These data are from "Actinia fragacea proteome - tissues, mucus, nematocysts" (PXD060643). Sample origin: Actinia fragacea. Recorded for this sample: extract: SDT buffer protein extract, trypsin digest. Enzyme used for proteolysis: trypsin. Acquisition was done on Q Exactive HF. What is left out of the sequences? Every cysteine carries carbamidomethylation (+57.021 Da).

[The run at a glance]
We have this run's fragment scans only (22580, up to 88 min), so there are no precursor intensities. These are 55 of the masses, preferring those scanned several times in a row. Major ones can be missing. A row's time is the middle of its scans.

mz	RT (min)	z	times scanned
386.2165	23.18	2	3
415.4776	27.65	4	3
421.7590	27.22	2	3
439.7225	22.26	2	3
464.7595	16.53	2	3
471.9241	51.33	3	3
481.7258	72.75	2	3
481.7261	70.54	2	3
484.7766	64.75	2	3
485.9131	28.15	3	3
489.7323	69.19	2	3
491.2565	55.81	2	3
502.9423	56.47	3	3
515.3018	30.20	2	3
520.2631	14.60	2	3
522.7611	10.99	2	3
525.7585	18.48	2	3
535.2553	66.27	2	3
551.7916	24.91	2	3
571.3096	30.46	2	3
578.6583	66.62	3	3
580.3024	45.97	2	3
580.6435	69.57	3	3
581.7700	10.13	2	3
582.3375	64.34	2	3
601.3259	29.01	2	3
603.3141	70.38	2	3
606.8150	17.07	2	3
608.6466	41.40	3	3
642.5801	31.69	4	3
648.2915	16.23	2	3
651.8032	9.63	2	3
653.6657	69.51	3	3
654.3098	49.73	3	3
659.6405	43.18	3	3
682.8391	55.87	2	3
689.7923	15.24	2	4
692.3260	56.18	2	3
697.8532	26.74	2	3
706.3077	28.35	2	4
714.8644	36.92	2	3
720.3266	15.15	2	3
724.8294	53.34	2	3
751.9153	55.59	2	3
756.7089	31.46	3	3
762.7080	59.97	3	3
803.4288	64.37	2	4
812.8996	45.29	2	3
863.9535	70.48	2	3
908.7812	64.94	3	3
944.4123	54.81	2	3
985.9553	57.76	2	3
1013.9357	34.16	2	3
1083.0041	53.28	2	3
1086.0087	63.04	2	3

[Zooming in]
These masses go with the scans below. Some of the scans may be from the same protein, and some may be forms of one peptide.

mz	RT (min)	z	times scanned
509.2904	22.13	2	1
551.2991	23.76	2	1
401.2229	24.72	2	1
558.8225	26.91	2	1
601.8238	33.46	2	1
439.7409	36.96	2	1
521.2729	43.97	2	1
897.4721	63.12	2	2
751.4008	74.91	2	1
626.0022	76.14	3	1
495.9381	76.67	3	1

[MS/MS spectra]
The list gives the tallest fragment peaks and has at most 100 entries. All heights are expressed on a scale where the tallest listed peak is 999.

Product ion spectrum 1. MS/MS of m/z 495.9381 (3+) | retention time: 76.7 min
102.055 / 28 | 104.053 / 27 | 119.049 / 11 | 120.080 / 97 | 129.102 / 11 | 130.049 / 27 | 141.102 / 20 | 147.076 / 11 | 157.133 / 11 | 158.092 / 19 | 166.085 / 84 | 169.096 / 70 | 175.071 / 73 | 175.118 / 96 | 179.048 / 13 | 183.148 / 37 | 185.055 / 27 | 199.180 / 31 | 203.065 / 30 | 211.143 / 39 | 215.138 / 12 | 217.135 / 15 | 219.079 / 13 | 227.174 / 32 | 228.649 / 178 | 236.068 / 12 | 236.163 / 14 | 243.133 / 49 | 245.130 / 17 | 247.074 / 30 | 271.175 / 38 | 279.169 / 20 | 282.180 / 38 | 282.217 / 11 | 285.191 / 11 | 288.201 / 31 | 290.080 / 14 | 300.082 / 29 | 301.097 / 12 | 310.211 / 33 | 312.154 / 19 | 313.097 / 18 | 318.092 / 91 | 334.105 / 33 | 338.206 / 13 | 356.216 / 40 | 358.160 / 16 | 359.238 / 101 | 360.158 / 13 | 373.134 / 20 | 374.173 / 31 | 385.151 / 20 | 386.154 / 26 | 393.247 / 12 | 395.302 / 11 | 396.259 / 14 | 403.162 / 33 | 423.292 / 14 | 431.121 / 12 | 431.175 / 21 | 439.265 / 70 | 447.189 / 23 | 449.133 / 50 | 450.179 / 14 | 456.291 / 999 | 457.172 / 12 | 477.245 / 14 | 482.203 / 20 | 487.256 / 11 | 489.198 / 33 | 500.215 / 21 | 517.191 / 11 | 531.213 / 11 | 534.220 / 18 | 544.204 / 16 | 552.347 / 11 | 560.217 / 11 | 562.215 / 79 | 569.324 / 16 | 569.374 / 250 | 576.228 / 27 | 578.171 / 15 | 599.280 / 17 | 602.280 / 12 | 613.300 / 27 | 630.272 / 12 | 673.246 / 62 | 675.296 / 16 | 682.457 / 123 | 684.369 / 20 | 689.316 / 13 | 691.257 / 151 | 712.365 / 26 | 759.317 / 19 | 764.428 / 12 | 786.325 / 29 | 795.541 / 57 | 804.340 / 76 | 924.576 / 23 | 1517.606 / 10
ID: DSDMLELLLPAIR
Posterior probability: 0.99
Competing matches: none in contention
Fragment matches:
102.055 → imm E
104.053 → imm M
141.102 → int(PA-CO)
158.092 → y1-NH3
169.096 → int(PA)
175.071 → a2
175.118 → y1
183.148 → int(LP-CO)
185.055 → b2-H2O
199.180 → int(LL-CO)
203.065 → b2
211.143 → int(LP)
215.138 → int(LE-CO)
217.135 → int(ML-CO)
219.079 → int(DM-CO)
227.174 → int(LL)
228.649 → y4(2+)
243.133 → int(LE)
245.130 → int(ML)
247.074 → int(DM)
271.175 → y2-NH3
282.180 → int(LPA)
285.191 → y5(2+)
288.201 → y2
300.082 → b3-H2O
318.092 → b3
334.105 → int(SDM)
338.206 → int(LEL-H2O)
356.216 → int(LEL)
359.238 → y3
360.158 → int(DML)
374.173 → int(MLE)
431.121 → b4-H2O
439.265 → y4-NH3
447.189 → int(SDML)
449.133 → b4
456.291 → y4
487.256 → int(MLEL)
489.198 → int(DMLE)
534.220 → a5
544.204 → b5-H2O
552.347 → y5-NH3
562.215 → b5
569.374 → y5
673.246 → b6-H2O
682.457 → y6
691.257 → b6
786.325 → b7-H2O
795.541 → y7
804.340 → b7
924.576 → y8

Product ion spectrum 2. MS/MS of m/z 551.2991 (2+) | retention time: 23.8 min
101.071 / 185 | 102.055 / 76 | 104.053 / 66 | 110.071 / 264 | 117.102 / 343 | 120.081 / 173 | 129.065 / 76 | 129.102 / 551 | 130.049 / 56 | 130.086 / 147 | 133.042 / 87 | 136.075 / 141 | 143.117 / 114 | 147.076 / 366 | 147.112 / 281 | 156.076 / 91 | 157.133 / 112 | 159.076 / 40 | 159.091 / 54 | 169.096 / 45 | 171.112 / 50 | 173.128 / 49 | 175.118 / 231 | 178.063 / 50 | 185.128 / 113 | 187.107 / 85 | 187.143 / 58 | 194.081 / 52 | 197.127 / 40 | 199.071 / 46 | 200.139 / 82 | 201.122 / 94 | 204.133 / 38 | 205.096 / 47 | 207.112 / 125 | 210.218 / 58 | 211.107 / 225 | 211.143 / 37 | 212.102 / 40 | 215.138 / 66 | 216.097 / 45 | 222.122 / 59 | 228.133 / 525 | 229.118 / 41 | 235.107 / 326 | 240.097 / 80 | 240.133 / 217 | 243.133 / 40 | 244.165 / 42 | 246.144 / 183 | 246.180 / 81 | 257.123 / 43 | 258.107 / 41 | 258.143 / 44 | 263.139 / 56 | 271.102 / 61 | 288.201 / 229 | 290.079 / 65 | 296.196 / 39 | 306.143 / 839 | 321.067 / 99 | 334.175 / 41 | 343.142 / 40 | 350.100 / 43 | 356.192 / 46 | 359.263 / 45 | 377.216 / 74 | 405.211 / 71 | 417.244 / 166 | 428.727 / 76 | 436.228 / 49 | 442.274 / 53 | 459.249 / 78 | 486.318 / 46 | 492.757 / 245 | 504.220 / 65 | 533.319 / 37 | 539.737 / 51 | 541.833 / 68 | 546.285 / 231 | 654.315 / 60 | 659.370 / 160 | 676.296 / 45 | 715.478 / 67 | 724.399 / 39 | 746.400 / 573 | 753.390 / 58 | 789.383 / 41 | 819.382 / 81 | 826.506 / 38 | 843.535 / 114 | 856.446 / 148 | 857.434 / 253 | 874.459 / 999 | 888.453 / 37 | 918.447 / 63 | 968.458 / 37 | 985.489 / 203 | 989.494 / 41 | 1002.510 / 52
ID: VQQSLEEIR
Posterior probability: 0.99
Competing matches: none in contention
Fragment matches:
101.071 → imm Q
102.055 → imm E
175.118 → y1
200.139 → a2
211.107 → b2-NH3
228.133 → b2
288.201 → y2
356.192 → b3
417.244 → y3
428.727 → y7-H2O(2+)
492.757 → y8-H2O(2+)
546.285 → y4
659.370 → y5
746.400 → y6
856.446 → y7-H2O
857.434 → y7-NH3
874.459 → y7
985.489 → y8-NH3
1002.510 → y8

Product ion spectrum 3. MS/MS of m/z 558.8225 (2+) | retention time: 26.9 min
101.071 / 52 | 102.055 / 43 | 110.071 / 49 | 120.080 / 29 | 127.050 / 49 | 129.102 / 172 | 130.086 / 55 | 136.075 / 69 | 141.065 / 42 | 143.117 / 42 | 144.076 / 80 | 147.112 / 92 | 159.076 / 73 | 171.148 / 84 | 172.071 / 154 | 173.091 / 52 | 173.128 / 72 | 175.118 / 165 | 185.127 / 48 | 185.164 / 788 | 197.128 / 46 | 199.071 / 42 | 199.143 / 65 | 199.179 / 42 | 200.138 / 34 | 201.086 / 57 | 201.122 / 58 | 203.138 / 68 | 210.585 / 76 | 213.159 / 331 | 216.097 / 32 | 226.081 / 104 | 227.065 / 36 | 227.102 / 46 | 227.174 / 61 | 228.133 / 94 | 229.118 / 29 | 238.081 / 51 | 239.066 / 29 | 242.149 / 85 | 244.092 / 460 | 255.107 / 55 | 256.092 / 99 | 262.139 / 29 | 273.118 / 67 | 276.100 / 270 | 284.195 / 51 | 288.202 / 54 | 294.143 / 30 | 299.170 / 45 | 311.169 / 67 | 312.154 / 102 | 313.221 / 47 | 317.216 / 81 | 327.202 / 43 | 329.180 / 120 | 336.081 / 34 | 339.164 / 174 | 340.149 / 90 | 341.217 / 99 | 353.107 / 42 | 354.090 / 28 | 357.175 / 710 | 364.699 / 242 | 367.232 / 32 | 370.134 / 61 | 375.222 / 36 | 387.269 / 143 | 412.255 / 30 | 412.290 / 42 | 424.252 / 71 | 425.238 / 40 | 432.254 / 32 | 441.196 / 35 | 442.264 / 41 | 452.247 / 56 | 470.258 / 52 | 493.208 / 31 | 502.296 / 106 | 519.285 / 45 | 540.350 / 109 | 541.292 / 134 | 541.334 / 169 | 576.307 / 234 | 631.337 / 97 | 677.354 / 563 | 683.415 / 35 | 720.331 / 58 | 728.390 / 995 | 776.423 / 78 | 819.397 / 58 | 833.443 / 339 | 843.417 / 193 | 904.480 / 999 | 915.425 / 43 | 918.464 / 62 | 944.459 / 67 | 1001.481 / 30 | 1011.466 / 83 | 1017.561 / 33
ID: VIAGVTGSVTGR
Posterior probability: 0.99
Competing matches: none in contention
Fragment matches:
175.118 → y1
185.164 → a2
213.159 → b2
228.133 → int(AGV)
242.149 → int(IAG)
284.195 → b3
313.221 → a4
329.180 → int(AGVT)
341.217 → b4
432.254 → y4
519.285 → y5
541.334 → b6
576.307 → y6
677.354 → y7
776.423 → y8
833.443 → y9
904.480 → y10
1017.561 → y11

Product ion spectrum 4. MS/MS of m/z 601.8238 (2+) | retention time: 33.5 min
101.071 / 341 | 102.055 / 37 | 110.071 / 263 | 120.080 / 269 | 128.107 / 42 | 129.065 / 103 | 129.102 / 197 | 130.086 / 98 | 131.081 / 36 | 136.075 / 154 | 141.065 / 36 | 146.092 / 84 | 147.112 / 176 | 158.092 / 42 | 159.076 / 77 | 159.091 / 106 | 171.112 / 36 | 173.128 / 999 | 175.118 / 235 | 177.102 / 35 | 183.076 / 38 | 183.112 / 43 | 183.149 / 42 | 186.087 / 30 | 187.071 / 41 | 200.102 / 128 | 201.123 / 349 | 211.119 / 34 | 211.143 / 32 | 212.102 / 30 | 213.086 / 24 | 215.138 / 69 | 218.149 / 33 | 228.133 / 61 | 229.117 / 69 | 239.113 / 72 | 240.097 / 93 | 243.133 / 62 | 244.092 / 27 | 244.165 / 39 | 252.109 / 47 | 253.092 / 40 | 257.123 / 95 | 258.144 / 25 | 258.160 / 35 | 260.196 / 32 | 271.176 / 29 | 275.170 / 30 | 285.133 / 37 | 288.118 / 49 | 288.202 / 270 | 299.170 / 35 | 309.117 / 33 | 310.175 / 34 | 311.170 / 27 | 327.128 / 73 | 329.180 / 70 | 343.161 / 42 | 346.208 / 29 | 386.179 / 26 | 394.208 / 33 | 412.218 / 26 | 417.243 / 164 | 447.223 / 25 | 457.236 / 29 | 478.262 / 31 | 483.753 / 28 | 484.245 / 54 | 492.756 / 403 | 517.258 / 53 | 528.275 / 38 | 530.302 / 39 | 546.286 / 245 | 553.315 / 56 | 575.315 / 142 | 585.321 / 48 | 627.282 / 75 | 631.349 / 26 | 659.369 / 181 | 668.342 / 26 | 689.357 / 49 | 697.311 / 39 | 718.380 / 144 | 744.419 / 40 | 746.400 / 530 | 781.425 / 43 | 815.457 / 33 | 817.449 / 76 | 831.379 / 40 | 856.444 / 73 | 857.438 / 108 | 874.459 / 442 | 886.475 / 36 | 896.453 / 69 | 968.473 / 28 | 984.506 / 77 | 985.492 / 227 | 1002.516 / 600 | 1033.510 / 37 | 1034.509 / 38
Relative to scan 2, this peptide measures about 101.05 Da heavier. The peaks in common include that scan's y1, y2, y3, y4, y5, y6, y7 and y8. Shifted by that mass: scan 2's b2 to 329.180 (b3 here), b3 to 457.236 (b4 here).
ID: TVQQSLEEIR
Posterior probability: 0.99
Competing matches: none in contention
Fragment matches:
101.071 → imm Q
102.055 → imm E
158.092 → y1-NH3
173.128 → a2
175.118 → y1
183.112 → b2-H2O
201.123 → b2
215.138 → int(LE-CO)
228.133 → int(VQ)
243.133 → int(LE)
257.123 → int(QQ)
271.176 → y2-NH3
288.202 → y2
311.170 → b3-H2O
329.180 → b3
417.243 → y3
457.236 → b4
492.756 → y8-H2O(2+)
528.275 → y4-H2O
546.286 → y4
659.369 → y5
746.400 → y6
856.444 → y7-H2O
857.438 → y7-NH3
874.459 → y7
984.506 → y8-H2O
985.492 → y8-NH3
1002.516 → y8

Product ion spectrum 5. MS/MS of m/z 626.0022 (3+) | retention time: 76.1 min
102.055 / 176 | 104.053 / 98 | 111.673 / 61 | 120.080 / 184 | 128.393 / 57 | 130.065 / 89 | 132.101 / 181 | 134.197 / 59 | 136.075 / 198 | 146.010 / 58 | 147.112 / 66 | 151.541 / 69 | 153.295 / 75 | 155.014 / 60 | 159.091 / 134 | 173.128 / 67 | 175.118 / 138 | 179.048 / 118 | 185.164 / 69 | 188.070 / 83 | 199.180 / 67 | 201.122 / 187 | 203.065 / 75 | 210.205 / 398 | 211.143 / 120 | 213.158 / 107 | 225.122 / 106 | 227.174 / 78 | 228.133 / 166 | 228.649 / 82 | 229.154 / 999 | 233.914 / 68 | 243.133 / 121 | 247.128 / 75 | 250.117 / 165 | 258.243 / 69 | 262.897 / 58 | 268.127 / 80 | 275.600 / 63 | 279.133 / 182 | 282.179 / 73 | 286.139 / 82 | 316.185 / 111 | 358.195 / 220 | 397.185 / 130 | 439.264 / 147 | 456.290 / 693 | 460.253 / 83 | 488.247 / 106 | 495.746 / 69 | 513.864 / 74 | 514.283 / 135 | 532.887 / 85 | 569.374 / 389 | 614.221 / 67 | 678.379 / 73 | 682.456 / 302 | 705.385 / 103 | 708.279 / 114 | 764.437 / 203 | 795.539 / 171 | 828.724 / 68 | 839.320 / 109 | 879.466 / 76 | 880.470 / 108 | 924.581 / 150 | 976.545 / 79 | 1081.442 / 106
Against scan 1, the neutral mass is about 390.19 Da heavier. Shared peaks include scan 1's y1, y4, y4(2+), y5, y6, y7 and y8. Moved by the same mass: that scan's b3 to 708.279 (b6 here), b4 to 839.320 (b7 here), b6 to 1081.442 (b9 here).
ID: VQYDSDMLELLLPAIR
Posterior probability: 0.99
Competing matches: none in contention
Fragment matches:
102.055 → imm E
104.053 → imm M
136.075 → imm Y
175.118 → y1
228.133 → b2
228.649 → y4(2+)
282.179 → int(LPA)
439.264 → y4-NH3
456.290 → y4
569.374 → y5
682.456 → y6
708.279 → b6
795.539 → y7
839.320 → b7
924.581 → y8
1081.442 → b9

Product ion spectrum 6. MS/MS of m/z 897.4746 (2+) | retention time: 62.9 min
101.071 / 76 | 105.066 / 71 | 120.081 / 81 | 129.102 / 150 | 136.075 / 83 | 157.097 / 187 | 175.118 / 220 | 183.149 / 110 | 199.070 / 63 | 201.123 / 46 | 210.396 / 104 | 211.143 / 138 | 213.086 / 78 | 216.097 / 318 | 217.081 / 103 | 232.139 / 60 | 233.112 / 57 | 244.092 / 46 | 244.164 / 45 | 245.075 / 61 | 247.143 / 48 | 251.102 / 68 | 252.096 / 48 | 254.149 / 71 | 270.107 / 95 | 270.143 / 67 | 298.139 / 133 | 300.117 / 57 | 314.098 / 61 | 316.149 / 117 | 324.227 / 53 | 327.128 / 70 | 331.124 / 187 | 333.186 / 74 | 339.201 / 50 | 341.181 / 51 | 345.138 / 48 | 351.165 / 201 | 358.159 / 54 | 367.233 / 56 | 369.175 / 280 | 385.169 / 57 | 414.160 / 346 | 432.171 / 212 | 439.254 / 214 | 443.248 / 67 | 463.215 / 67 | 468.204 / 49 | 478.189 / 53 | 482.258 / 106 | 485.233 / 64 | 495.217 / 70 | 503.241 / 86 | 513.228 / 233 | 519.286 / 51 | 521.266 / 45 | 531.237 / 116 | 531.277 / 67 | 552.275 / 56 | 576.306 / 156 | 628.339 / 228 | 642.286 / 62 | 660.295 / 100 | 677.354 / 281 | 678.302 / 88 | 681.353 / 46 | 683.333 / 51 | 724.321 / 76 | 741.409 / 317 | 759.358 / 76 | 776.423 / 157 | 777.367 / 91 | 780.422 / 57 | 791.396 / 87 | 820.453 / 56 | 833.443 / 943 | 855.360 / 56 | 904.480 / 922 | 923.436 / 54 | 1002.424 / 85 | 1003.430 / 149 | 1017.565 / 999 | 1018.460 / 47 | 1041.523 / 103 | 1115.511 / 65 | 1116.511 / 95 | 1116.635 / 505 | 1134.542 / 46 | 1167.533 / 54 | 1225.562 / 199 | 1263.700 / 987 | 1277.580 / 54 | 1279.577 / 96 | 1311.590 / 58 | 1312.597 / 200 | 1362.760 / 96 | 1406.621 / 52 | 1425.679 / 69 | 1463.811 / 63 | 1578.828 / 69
Against scan 3, the neutral mass is about 677.30 Da heavier. Shared peaks include scan 3's y1, y5, y6, y7, y8, y9, y10 and y11.
ID: SQDTVFVIAGVTGSVTGR
Posterior probability: 0.99
Competing matches: none in contention
Fragment matches:
101.071 → imm Q
120.081 → imm F
129.102 → int(GV-CO)
157.097 → int(GV)
175.118 → y1
199.070 → b2-NH3
201.123 → int(TV)
216.097 → b2
217.081 → int(DT)
232.139 → y2
244.092 → int(QD)
247.143 → int(VF)
298.139 → int(DTV-H2O)
314.098 → b3-NH3
316.149 → int(DTV)
327.128 → int(QDT-H2O)
331.124 → b3
333.186 → y3
345.138 → int(QDT)
414.160 → b4-H2O
432.171 → b4
463.215 → int(DTVF)
503.241 → a5
513.228 → b5-H2O
519.286 → y5
531.237 → b5
576.306 → y6
660.295 → b6-H2O
677.354 → y7
678.302 → b6
759.358 → b7-H2O
776.423 → y8
777.367 → b7
833.443 → y9
904.480 → y10
1017.565 → y11
1116.635 → y12
1263.700 → y13
1362.760 → y14
1463.811 → y15
1578.828 → y16

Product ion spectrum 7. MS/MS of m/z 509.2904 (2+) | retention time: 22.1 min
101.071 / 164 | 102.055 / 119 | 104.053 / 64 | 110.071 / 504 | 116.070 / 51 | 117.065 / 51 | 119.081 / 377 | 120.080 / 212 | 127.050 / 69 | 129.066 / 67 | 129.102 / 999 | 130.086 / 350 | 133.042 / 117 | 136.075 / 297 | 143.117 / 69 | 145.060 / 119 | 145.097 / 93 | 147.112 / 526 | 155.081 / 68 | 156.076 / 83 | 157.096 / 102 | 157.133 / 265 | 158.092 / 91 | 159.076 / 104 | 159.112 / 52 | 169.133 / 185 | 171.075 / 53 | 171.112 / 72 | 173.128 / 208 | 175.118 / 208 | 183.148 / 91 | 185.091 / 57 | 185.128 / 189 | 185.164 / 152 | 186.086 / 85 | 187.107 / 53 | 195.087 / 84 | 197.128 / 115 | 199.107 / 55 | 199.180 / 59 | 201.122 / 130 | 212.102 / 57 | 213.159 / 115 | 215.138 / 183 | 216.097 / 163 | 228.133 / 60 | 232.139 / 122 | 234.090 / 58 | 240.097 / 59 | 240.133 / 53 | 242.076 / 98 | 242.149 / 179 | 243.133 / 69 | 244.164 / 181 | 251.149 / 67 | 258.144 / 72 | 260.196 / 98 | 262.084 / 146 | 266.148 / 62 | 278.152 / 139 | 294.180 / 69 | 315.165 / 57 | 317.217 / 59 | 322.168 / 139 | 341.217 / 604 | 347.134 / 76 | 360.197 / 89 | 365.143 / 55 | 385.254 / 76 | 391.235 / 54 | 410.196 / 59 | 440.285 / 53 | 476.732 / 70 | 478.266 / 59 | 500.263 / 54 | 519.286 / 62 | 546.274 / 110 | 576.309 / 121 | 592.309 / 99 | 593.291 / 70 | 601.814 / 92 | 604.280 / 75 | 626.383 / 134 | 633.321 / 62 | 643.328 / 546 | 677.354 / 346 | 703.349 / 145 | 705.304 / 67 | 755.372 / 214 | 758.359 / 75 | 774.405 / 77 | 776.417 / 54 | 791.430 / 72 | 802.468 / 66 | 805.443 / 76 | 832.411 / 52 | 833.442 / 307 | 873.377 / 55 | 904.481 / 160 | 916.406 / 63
Relative to scan 3, the neutral mass is about 99.06 Da lighter. Recurring here: scan 3's y1, y5, y6, y7, y8, y9 and y10. Shifted by that mass: scan 3's b3 to 185.128 (b2 here), b4 to 242.149 (b3 here).
ID: IAGVTGSVTGR
Posterior probability: 0.99
Competing matches: none in contention
Fragment matches:
157.133 → a2
158.092 → y1-NH3
175.118 → y1
185.128 → b2
232.139 → y2
242.149 → b3
341.217 → b4
519.286 → y5
576.309 → y6
677.354 → y7
776.417 → y8
833.442 → y9
904.481 → y10

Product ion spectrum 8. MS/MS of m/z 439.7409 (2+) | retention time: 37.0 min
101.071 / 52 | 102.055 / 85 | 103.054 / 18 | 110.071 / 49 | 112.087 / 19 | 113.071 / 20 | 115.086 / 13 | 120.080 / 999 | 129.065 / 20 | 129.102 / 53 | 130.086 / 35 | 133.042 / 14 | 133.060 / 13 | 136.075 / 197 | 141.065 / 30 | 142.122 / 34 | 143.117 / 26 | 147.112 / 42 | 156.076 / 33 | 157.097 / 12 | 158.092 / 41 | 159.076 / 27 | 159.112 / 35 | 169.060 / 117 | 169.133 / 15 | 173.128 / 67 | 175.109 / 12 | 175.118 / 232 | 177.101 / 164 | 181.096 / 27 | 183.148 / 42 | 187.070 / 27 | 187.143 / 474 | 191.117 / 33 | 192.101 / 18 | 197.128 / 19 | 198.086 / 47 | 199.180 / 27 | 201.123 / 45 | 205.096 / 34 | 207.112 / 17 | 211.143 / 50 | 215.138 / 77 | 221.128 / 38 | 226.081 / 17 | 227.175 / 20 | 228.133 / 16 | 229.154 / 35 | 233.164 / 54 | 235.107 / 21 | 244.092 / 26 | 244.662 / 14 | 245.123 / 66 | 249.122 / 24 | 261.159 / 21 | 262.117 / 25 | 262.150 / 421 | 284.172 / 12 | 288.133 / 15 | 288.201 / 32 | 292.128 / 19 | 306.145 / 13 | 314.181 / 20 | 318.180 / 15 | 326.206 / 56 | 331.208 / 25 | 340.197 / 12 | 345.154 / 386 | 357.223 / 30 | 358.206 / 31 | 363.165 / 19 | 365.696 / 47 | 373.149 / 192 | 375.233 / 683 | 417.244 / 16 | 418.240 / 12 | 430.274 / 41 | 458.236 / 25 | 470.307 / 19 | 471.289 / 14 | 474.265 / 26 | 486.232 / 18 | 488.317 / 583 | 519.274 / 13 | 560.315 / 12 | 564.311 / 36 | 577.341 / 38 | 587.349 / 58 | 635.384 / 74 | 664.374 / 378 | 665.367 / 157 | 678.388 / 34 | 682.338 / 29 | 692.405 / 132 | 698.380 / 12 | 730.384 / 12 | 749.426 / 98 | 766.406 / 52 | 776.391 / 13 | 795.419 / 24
ID: EGGFLLSR
Posterior probability: 0.99
Competing matches: none in contention
Fragment matches:
102.055 → a1
112.087 → imm R-NH3
120.080 → imm F
158.092 → y1-NH3
159.076 → a2
169.060 → b2-H2O
173.128 → int(LS-CO)
175.118 → y1
177.101 → int(GF-CO)
187.070 → b2
199.180 → int(LL-CO)
201.123 → int(LS)
205.096 → int(GF)
226.081 → b3-H2O
227.175 → int(LL)
233.164 → int(FL-CO)
244.092 → b3
244.662 → y4(2+)
245.123 → y2-NH3
261.159 → int(FL)
262.117 → int(GGF)
262.150 → y2
318.180 → int(GFL)
357.223 → y3-H2O
358.206 → y3-NH3
373.149 → b4-H2O
375.233 → y3
470.307 → y4-H2O
471.289 → y4-NH3
486.232 → b5-H2O
488.317 → y4
635.384 → y5
692.405 → y6
749.426 → y7

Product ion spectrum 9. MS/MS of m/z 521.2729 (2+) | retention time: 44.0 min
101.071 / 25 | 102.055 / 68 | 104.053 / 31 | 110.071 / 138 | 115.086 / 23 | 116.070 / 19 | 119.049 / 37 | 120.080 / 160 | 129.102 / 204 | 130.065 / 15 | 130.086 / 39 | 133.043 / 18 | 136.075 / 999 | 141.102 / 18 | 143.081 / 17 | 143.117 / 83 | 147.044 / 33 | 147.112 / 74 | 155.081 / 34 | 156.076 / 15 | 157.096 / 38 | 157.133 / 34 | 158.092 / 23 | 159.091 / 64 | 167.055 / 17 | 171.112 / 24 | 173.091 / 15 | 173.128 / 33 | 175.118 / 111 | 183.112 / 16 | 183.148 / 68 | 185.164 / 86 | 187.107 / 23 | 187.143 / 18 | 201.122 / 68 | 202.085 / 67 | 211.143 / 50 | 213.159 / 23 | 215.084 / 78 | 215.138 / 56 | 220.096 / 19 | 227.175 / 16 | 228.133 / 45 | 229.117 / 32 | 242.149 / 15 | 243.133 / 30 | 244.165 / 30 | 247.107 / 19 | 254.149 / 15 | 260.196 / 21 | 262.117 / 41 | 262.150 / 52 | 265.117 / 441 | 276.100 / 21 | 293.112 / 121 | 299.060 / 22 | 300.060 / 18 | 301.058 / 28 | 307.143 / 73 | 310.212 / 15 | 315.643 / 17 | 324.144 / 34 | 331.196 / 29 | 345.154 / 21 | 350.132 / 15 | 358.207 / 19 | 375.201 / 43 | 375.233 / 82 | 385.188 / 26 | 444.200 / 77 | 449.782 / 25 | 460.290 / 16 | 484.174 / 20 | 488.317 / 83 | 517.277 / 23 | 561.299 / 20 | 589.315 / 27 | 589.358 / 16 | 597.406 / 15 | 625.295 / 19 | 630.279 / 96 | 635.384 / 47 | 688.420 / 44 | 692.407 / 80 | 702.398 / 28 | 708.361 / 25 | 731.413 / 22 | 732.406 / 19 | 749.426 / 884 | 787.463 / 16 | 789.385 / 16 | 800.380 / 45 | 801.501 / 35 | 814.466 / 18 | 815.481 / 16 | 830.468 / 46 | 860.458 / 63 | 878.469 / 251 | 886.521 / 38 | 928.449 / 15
Compared with scan 8, this peptide measures about 163.06 Da heavier. The peaks in common include scan 8's y1, y2, y3, y4, y5, y6 and y7. Moved by the same mass: that scan's b2 to 350.132 (b3 here).
ID: YEGGFLLSR
Posterior probability: 0.99
Competing matches: none in contention
Fragment matches:
102.055 → imm E
120.080 → imm F
136.075 → imm Y
158.092 → y1-NH3
173.128 → int(LS-CO)
175.118 → y1
183.112 → int(LS-H2O)
201.122 → int(LS)
227.175 → int(LL)
262.117 → int(GGF)
262.150 → y2
265.117 → a2
293.112 → b2
350.132 → b3
358.207 → y3-NH3
375.201 → int(GGFL)
375.233 → y3
488.317 → y4
635.384 → y5
692.407 → y6
731.413 → y7-H2O
732.406 → y7-NH3
749.426 → y7
860.458 → y8-H2O
878.469 → y8

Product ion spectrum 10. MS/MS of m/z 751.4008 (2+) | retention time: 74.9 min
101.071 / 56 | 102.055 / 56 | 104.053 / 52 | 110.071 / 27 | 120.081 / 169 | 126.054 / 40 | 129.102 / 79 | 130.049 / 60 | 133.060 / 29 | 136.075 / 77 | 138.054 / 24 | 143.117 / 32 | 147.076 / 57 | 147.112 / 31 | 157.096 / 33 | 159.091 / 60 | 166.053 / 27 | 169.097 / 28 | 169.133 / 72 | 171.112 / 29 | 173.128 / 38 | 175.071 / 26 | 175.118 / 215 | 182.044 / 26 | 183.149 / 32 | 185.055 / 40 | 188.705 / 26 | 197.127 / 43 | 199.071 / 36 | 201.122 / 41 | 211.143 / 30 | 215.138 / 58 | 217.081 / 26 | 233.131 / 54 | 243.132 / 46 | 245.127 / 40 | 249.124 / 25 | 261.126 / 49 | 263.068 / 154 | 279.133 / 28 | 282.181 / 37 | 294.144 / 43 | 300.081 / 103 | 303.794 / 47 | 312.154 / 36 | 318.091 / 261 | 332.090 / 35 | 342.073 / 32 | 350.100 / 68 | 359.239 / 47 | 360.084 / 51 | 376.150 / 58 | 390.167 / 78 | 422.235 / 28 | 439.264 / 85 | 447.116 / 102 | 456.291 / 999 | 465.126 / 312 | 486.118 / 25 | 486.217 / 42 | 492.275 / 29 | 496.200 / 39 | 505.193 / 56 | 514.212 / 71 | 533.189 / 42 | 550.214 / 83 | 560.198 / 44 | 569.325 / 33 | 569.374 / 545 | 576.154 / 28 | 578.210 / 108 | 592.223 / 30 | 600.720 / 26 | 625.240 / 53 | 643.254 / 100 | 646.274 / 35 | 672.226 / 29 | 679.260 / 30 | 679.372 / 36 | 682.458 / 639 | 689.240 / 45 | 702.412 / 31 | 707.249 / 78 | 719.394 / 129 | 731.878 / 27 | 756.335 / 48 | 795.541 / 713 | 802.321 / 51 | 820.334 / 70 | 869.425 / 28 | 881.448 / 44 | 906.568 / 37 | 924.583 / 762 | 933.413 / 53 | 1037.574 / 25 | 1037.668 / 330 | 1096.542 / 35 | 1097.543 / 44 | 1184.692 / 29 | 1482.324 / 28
Compared with scan 1, this peptide measures about 15.99 Da heavier. The peaks in common include that scan's b3, y1, y3, y4, y5, y6, y7 and y8. Shifted by that mass: scan 1's b4 to 465.126, b5 to 578.210, b6 to 707.249, b7 to 820.334.
ID: DSDM[+15.9949]LELLLPAIR
Posterior probability: 0.99
Competing matches: none in contention
Fragment matches:
102.055 → imm E
104.053 → imm M
169.097 → int(PA)
175.071 → a2
175.118 → y1
183.149 → int(LP-CO)
185.055 → b2-H2O
211.143 → int(LP)
215.138 → int(LE-CO)
233.131 → int(M[+15.9949]L-CO)
243.132 → int(LE)
261.126 → int(M[+15.9949]L)
263.068 → int(DM[+15.9949])
282.181 → int(LPA)
300.081 → b3-H2O
318.091 → b3
332.090 → int(SDM[+15.9949]-H2O)
350.100 → int(SDM[+15.9949])
359.239 → y3
376.150 → int(DM[+15.9949]L)
390.167 → int(M[+15.9949]LE)
439.264 → y4-NH3
447.116 → b4-H2O
456.291 → y4
465.126 → b4
505.193 → int(DM[+15.9949]LE)
514.212 → b5-CH4SO
550.214 → a5
560.198 → b5-H2O
569.374 → y5
578.210 → b5
643.254 → b6-CH4SO
679.260 → a6
682.458 → y6
689.240 → b6-H2O
707.249 → b6
719.394 → precursor-CH4SO(2+)
756.335 → b7-CH4SO
795.541 → y7
802.321 → b7-H2O
820.334 → b7
869.425 → b8-CH4SO
906.568 → y8-H2O
924.583 → y8
933.413 → b8
1037.668 → y9
1184.692 → y10

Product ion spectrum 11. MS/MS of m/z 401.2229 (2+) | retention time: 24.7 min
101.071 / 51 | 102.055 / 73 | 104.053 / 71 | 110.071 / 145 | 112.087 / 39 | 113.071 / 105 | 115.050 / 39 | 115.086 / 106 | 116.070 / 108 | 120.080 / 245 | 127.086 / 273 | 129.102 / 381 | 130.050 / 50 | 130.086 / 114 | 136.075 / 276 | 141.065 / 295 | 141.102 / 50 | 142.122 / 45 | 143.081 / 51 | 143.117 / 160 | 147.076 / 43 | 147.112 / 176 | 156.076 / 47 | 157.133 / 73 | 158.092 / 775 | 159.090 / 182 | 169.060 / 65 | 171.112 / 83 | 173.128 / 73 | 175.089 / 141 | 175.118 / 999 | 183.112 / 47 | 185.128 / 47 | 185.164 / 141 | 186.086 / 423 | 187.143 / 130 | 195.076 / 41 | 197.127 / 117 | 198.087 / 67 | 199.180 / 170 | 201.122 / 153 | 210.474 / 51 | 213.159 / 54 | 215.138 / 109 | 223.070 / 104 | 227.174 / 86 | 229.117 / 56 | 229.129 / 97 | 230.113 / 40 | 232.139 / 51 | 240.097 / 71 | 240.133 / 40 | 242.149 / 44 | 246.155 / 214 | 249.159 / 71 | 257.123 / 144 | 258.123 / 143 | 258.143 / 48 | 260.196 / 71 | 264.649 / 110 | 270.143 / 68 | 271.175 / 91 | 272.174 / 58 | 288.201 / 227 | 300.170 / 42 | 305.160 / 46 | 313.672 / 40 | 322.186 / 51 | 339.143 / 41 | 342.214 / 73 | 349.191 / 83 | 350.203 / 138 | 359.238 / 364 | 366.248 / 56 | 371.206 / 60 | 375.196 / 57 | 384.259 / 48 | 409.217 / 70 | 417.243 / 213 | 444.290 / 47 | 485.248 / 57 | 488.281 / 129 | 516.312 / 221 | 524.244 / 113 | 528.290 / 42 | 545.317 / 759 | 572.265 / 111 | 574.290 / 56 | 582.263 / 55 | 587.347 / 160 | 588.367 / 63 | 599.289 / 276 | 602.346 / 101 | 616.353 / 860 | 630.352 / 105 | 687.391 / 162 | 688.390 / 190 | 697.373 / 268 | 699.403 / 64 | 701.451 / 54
ID: NAAWLAR
Posterior probability: 0.99
Competing matches: none in contention
Fragment matches:
112.087 → imm R-NH3
158.092 → a2
159.090 → imm W
169.060 → b2-NH3
175.118 → y1
186.086 → b2
229.129 → a3
240.097 → b3-NH3
246.155 → y2
257.123 → b3
264.649 → y4-NH3(2+)
300.170 → y5-NH3(2+)
342.214 → y3-NH3
359.238 → y3
371.206 → int(AWL)
528.290 → y4-NH3
545.317 → y4
616.353 → y5
687.391 → y6

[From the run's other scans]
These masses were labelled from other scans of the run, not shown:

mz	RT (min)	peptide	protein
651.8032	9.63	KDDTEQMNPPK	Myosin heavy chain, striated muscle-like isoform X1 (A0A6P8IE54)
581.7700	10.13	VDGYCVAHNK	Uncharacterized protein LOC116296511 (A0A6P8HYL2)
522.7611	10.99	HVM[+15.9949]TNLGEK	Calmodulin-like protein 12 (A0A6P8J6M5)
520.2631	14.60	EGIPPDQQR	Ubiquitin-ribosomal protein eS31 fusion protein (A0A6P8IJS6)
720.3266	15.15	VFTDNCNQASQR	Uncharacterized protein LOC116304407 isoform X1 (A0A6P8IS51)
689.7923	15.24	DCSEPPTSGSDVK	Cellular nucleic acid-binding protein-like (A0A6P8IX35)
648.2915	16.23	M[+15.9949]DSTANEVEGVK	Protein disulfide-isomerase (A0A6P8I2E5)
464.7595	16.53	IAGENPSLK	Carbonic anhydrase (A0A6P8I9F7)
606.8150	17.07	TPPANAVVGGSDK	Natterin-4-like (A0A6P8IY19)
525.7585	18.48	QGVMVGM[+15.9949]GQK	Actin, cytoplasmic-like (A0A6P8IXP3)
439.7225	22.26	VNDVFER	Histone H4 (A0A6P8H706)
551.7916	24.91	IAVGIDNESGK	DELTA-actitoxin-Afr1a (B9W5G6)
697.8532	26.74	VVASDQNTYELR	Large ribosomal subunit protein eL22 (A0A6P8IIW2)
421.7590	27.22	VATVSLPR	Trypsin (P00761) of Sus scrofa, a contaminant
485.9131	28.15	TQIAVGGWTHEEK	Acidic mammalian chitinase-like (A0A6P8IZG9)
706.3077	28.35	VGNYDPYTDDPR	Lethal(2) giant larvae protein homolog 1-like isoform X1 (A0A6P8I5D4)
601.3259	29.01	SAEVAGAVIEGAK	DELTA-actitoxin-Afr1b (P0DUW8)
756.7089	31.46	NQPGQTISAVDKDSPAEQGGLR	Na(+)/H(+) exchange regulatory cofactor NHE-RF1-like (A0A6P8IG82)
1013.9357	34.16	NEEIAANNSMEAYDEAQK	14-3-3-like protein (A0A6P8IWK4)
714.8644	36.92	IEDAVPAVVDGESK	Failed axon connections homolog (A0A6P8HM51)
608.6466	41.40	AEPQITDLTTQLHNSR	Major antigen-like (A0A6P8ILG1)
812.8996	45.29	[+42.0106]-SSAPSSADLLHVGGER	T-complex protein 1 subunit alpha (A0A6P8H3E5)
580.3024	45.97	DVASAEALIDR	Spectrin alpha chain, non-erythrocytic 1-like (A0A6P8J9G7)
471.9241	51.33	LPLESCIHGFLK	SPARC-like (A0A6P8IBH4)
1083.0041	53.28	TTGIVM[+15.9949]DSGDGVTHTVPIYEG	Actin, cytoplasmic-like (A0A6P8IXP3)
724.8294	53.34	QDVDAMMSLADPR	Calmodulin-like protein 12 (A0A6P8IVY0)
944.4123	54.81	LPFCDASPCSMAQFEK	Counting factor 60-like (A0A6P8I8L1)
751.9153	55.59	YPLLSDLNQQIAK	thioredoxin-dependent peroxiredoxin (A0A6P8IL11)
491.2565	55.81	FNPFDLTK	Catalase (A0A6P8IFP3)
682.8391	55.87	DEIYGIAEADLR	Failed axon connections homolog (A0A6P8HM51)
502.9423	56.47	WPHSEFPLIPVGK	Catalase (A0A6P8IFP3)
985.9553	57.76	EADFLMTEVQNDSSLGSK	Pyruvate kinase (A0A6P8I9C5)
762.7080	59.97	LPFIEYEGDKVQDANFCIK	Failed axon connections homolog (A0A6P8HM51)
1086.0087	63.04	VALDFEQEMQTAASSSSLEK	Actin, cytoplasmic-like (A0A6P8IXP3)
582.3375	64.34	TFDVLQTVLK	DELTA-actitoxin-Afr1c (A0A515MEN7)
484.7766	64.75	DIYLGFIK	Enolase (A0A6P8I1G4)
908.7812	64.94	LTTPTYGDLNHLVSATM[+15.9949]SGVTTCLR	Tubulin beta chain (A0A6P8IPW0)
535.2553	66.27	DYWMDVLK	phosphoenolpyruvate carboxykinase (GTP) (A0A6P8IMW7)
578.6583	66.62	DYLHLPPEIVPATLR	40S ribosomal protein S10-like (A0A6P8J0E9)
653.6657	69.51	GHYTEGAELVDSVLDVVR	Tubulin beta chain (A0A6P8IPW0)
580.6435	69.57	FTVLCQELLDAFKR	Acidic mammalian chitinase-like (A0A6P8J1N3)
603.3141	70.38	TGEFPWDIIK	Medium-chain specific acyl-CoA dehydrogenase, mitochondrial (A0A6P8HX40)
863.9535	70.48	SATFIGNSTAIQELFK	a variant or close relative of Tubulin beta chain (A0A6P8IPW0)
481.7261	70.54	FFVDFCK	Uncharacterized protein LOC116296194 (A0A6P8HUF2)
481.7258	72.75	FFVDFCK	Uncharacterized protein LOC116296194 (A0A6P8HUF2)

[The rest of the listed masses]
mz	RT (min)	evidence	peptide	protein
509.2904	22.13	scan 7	IAGVTGSVTGR	Aminopeptidase (A0A6P8J852)
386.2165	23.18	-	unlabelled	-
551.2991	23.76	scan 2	VQQSLEEIR	Aminopeptidase (A0A6P8J852)
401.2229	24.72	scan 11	NAAWLAR	Aminopeptidase (A0A6P8J852)
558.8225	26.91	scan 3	VIAGVTGSVTGR	Aminopeptidase (A0A6P8J852)
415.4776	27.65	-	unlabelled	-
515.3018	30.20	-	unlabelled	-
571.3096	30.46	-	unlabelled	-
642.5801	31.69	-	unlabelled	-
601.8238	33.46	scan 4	TVQQSLEEIR	Aminopeptidase (A0A6P8J852)
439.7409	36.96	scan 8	EGGFLLSR	Aminopeptidase (A0A6P8J852)
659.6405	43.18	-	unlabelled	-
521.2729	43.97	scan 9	YEGGFLLSR	Aminopeptidase (A0A6P8J852)
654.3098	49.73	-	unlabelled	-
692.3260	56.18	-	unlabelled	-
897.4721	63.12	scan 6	SQDTVFVIAGVTGSVTGR	Aminopeptidase (A0A6P8J852)
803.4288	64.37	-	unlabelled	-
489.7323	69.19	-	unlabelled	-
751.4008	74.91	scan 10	DSDM[+15.9949]LELLLPAIR	Aminopeptidase (A0A6P8J852)
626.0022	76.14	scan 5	VQYDSDMLELLLPAIR	Aminopeptidase (A0A6P8J852)
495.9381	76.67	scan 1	DSDMLELLLPAIR	Aminopeptidase (A0A6P8J852)

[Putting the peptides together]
- Scans 1, 2, 3, 4, 5, 6, 7, 8, 9, 10 and 11: 10 peptides of Aminopeptidase (LOC116307796, A0A6P8J852, Actinia tenebrosa). These scans cover residues 588-603, 803-820, 838-846, 879-888 and 890-896 of its 910 residues.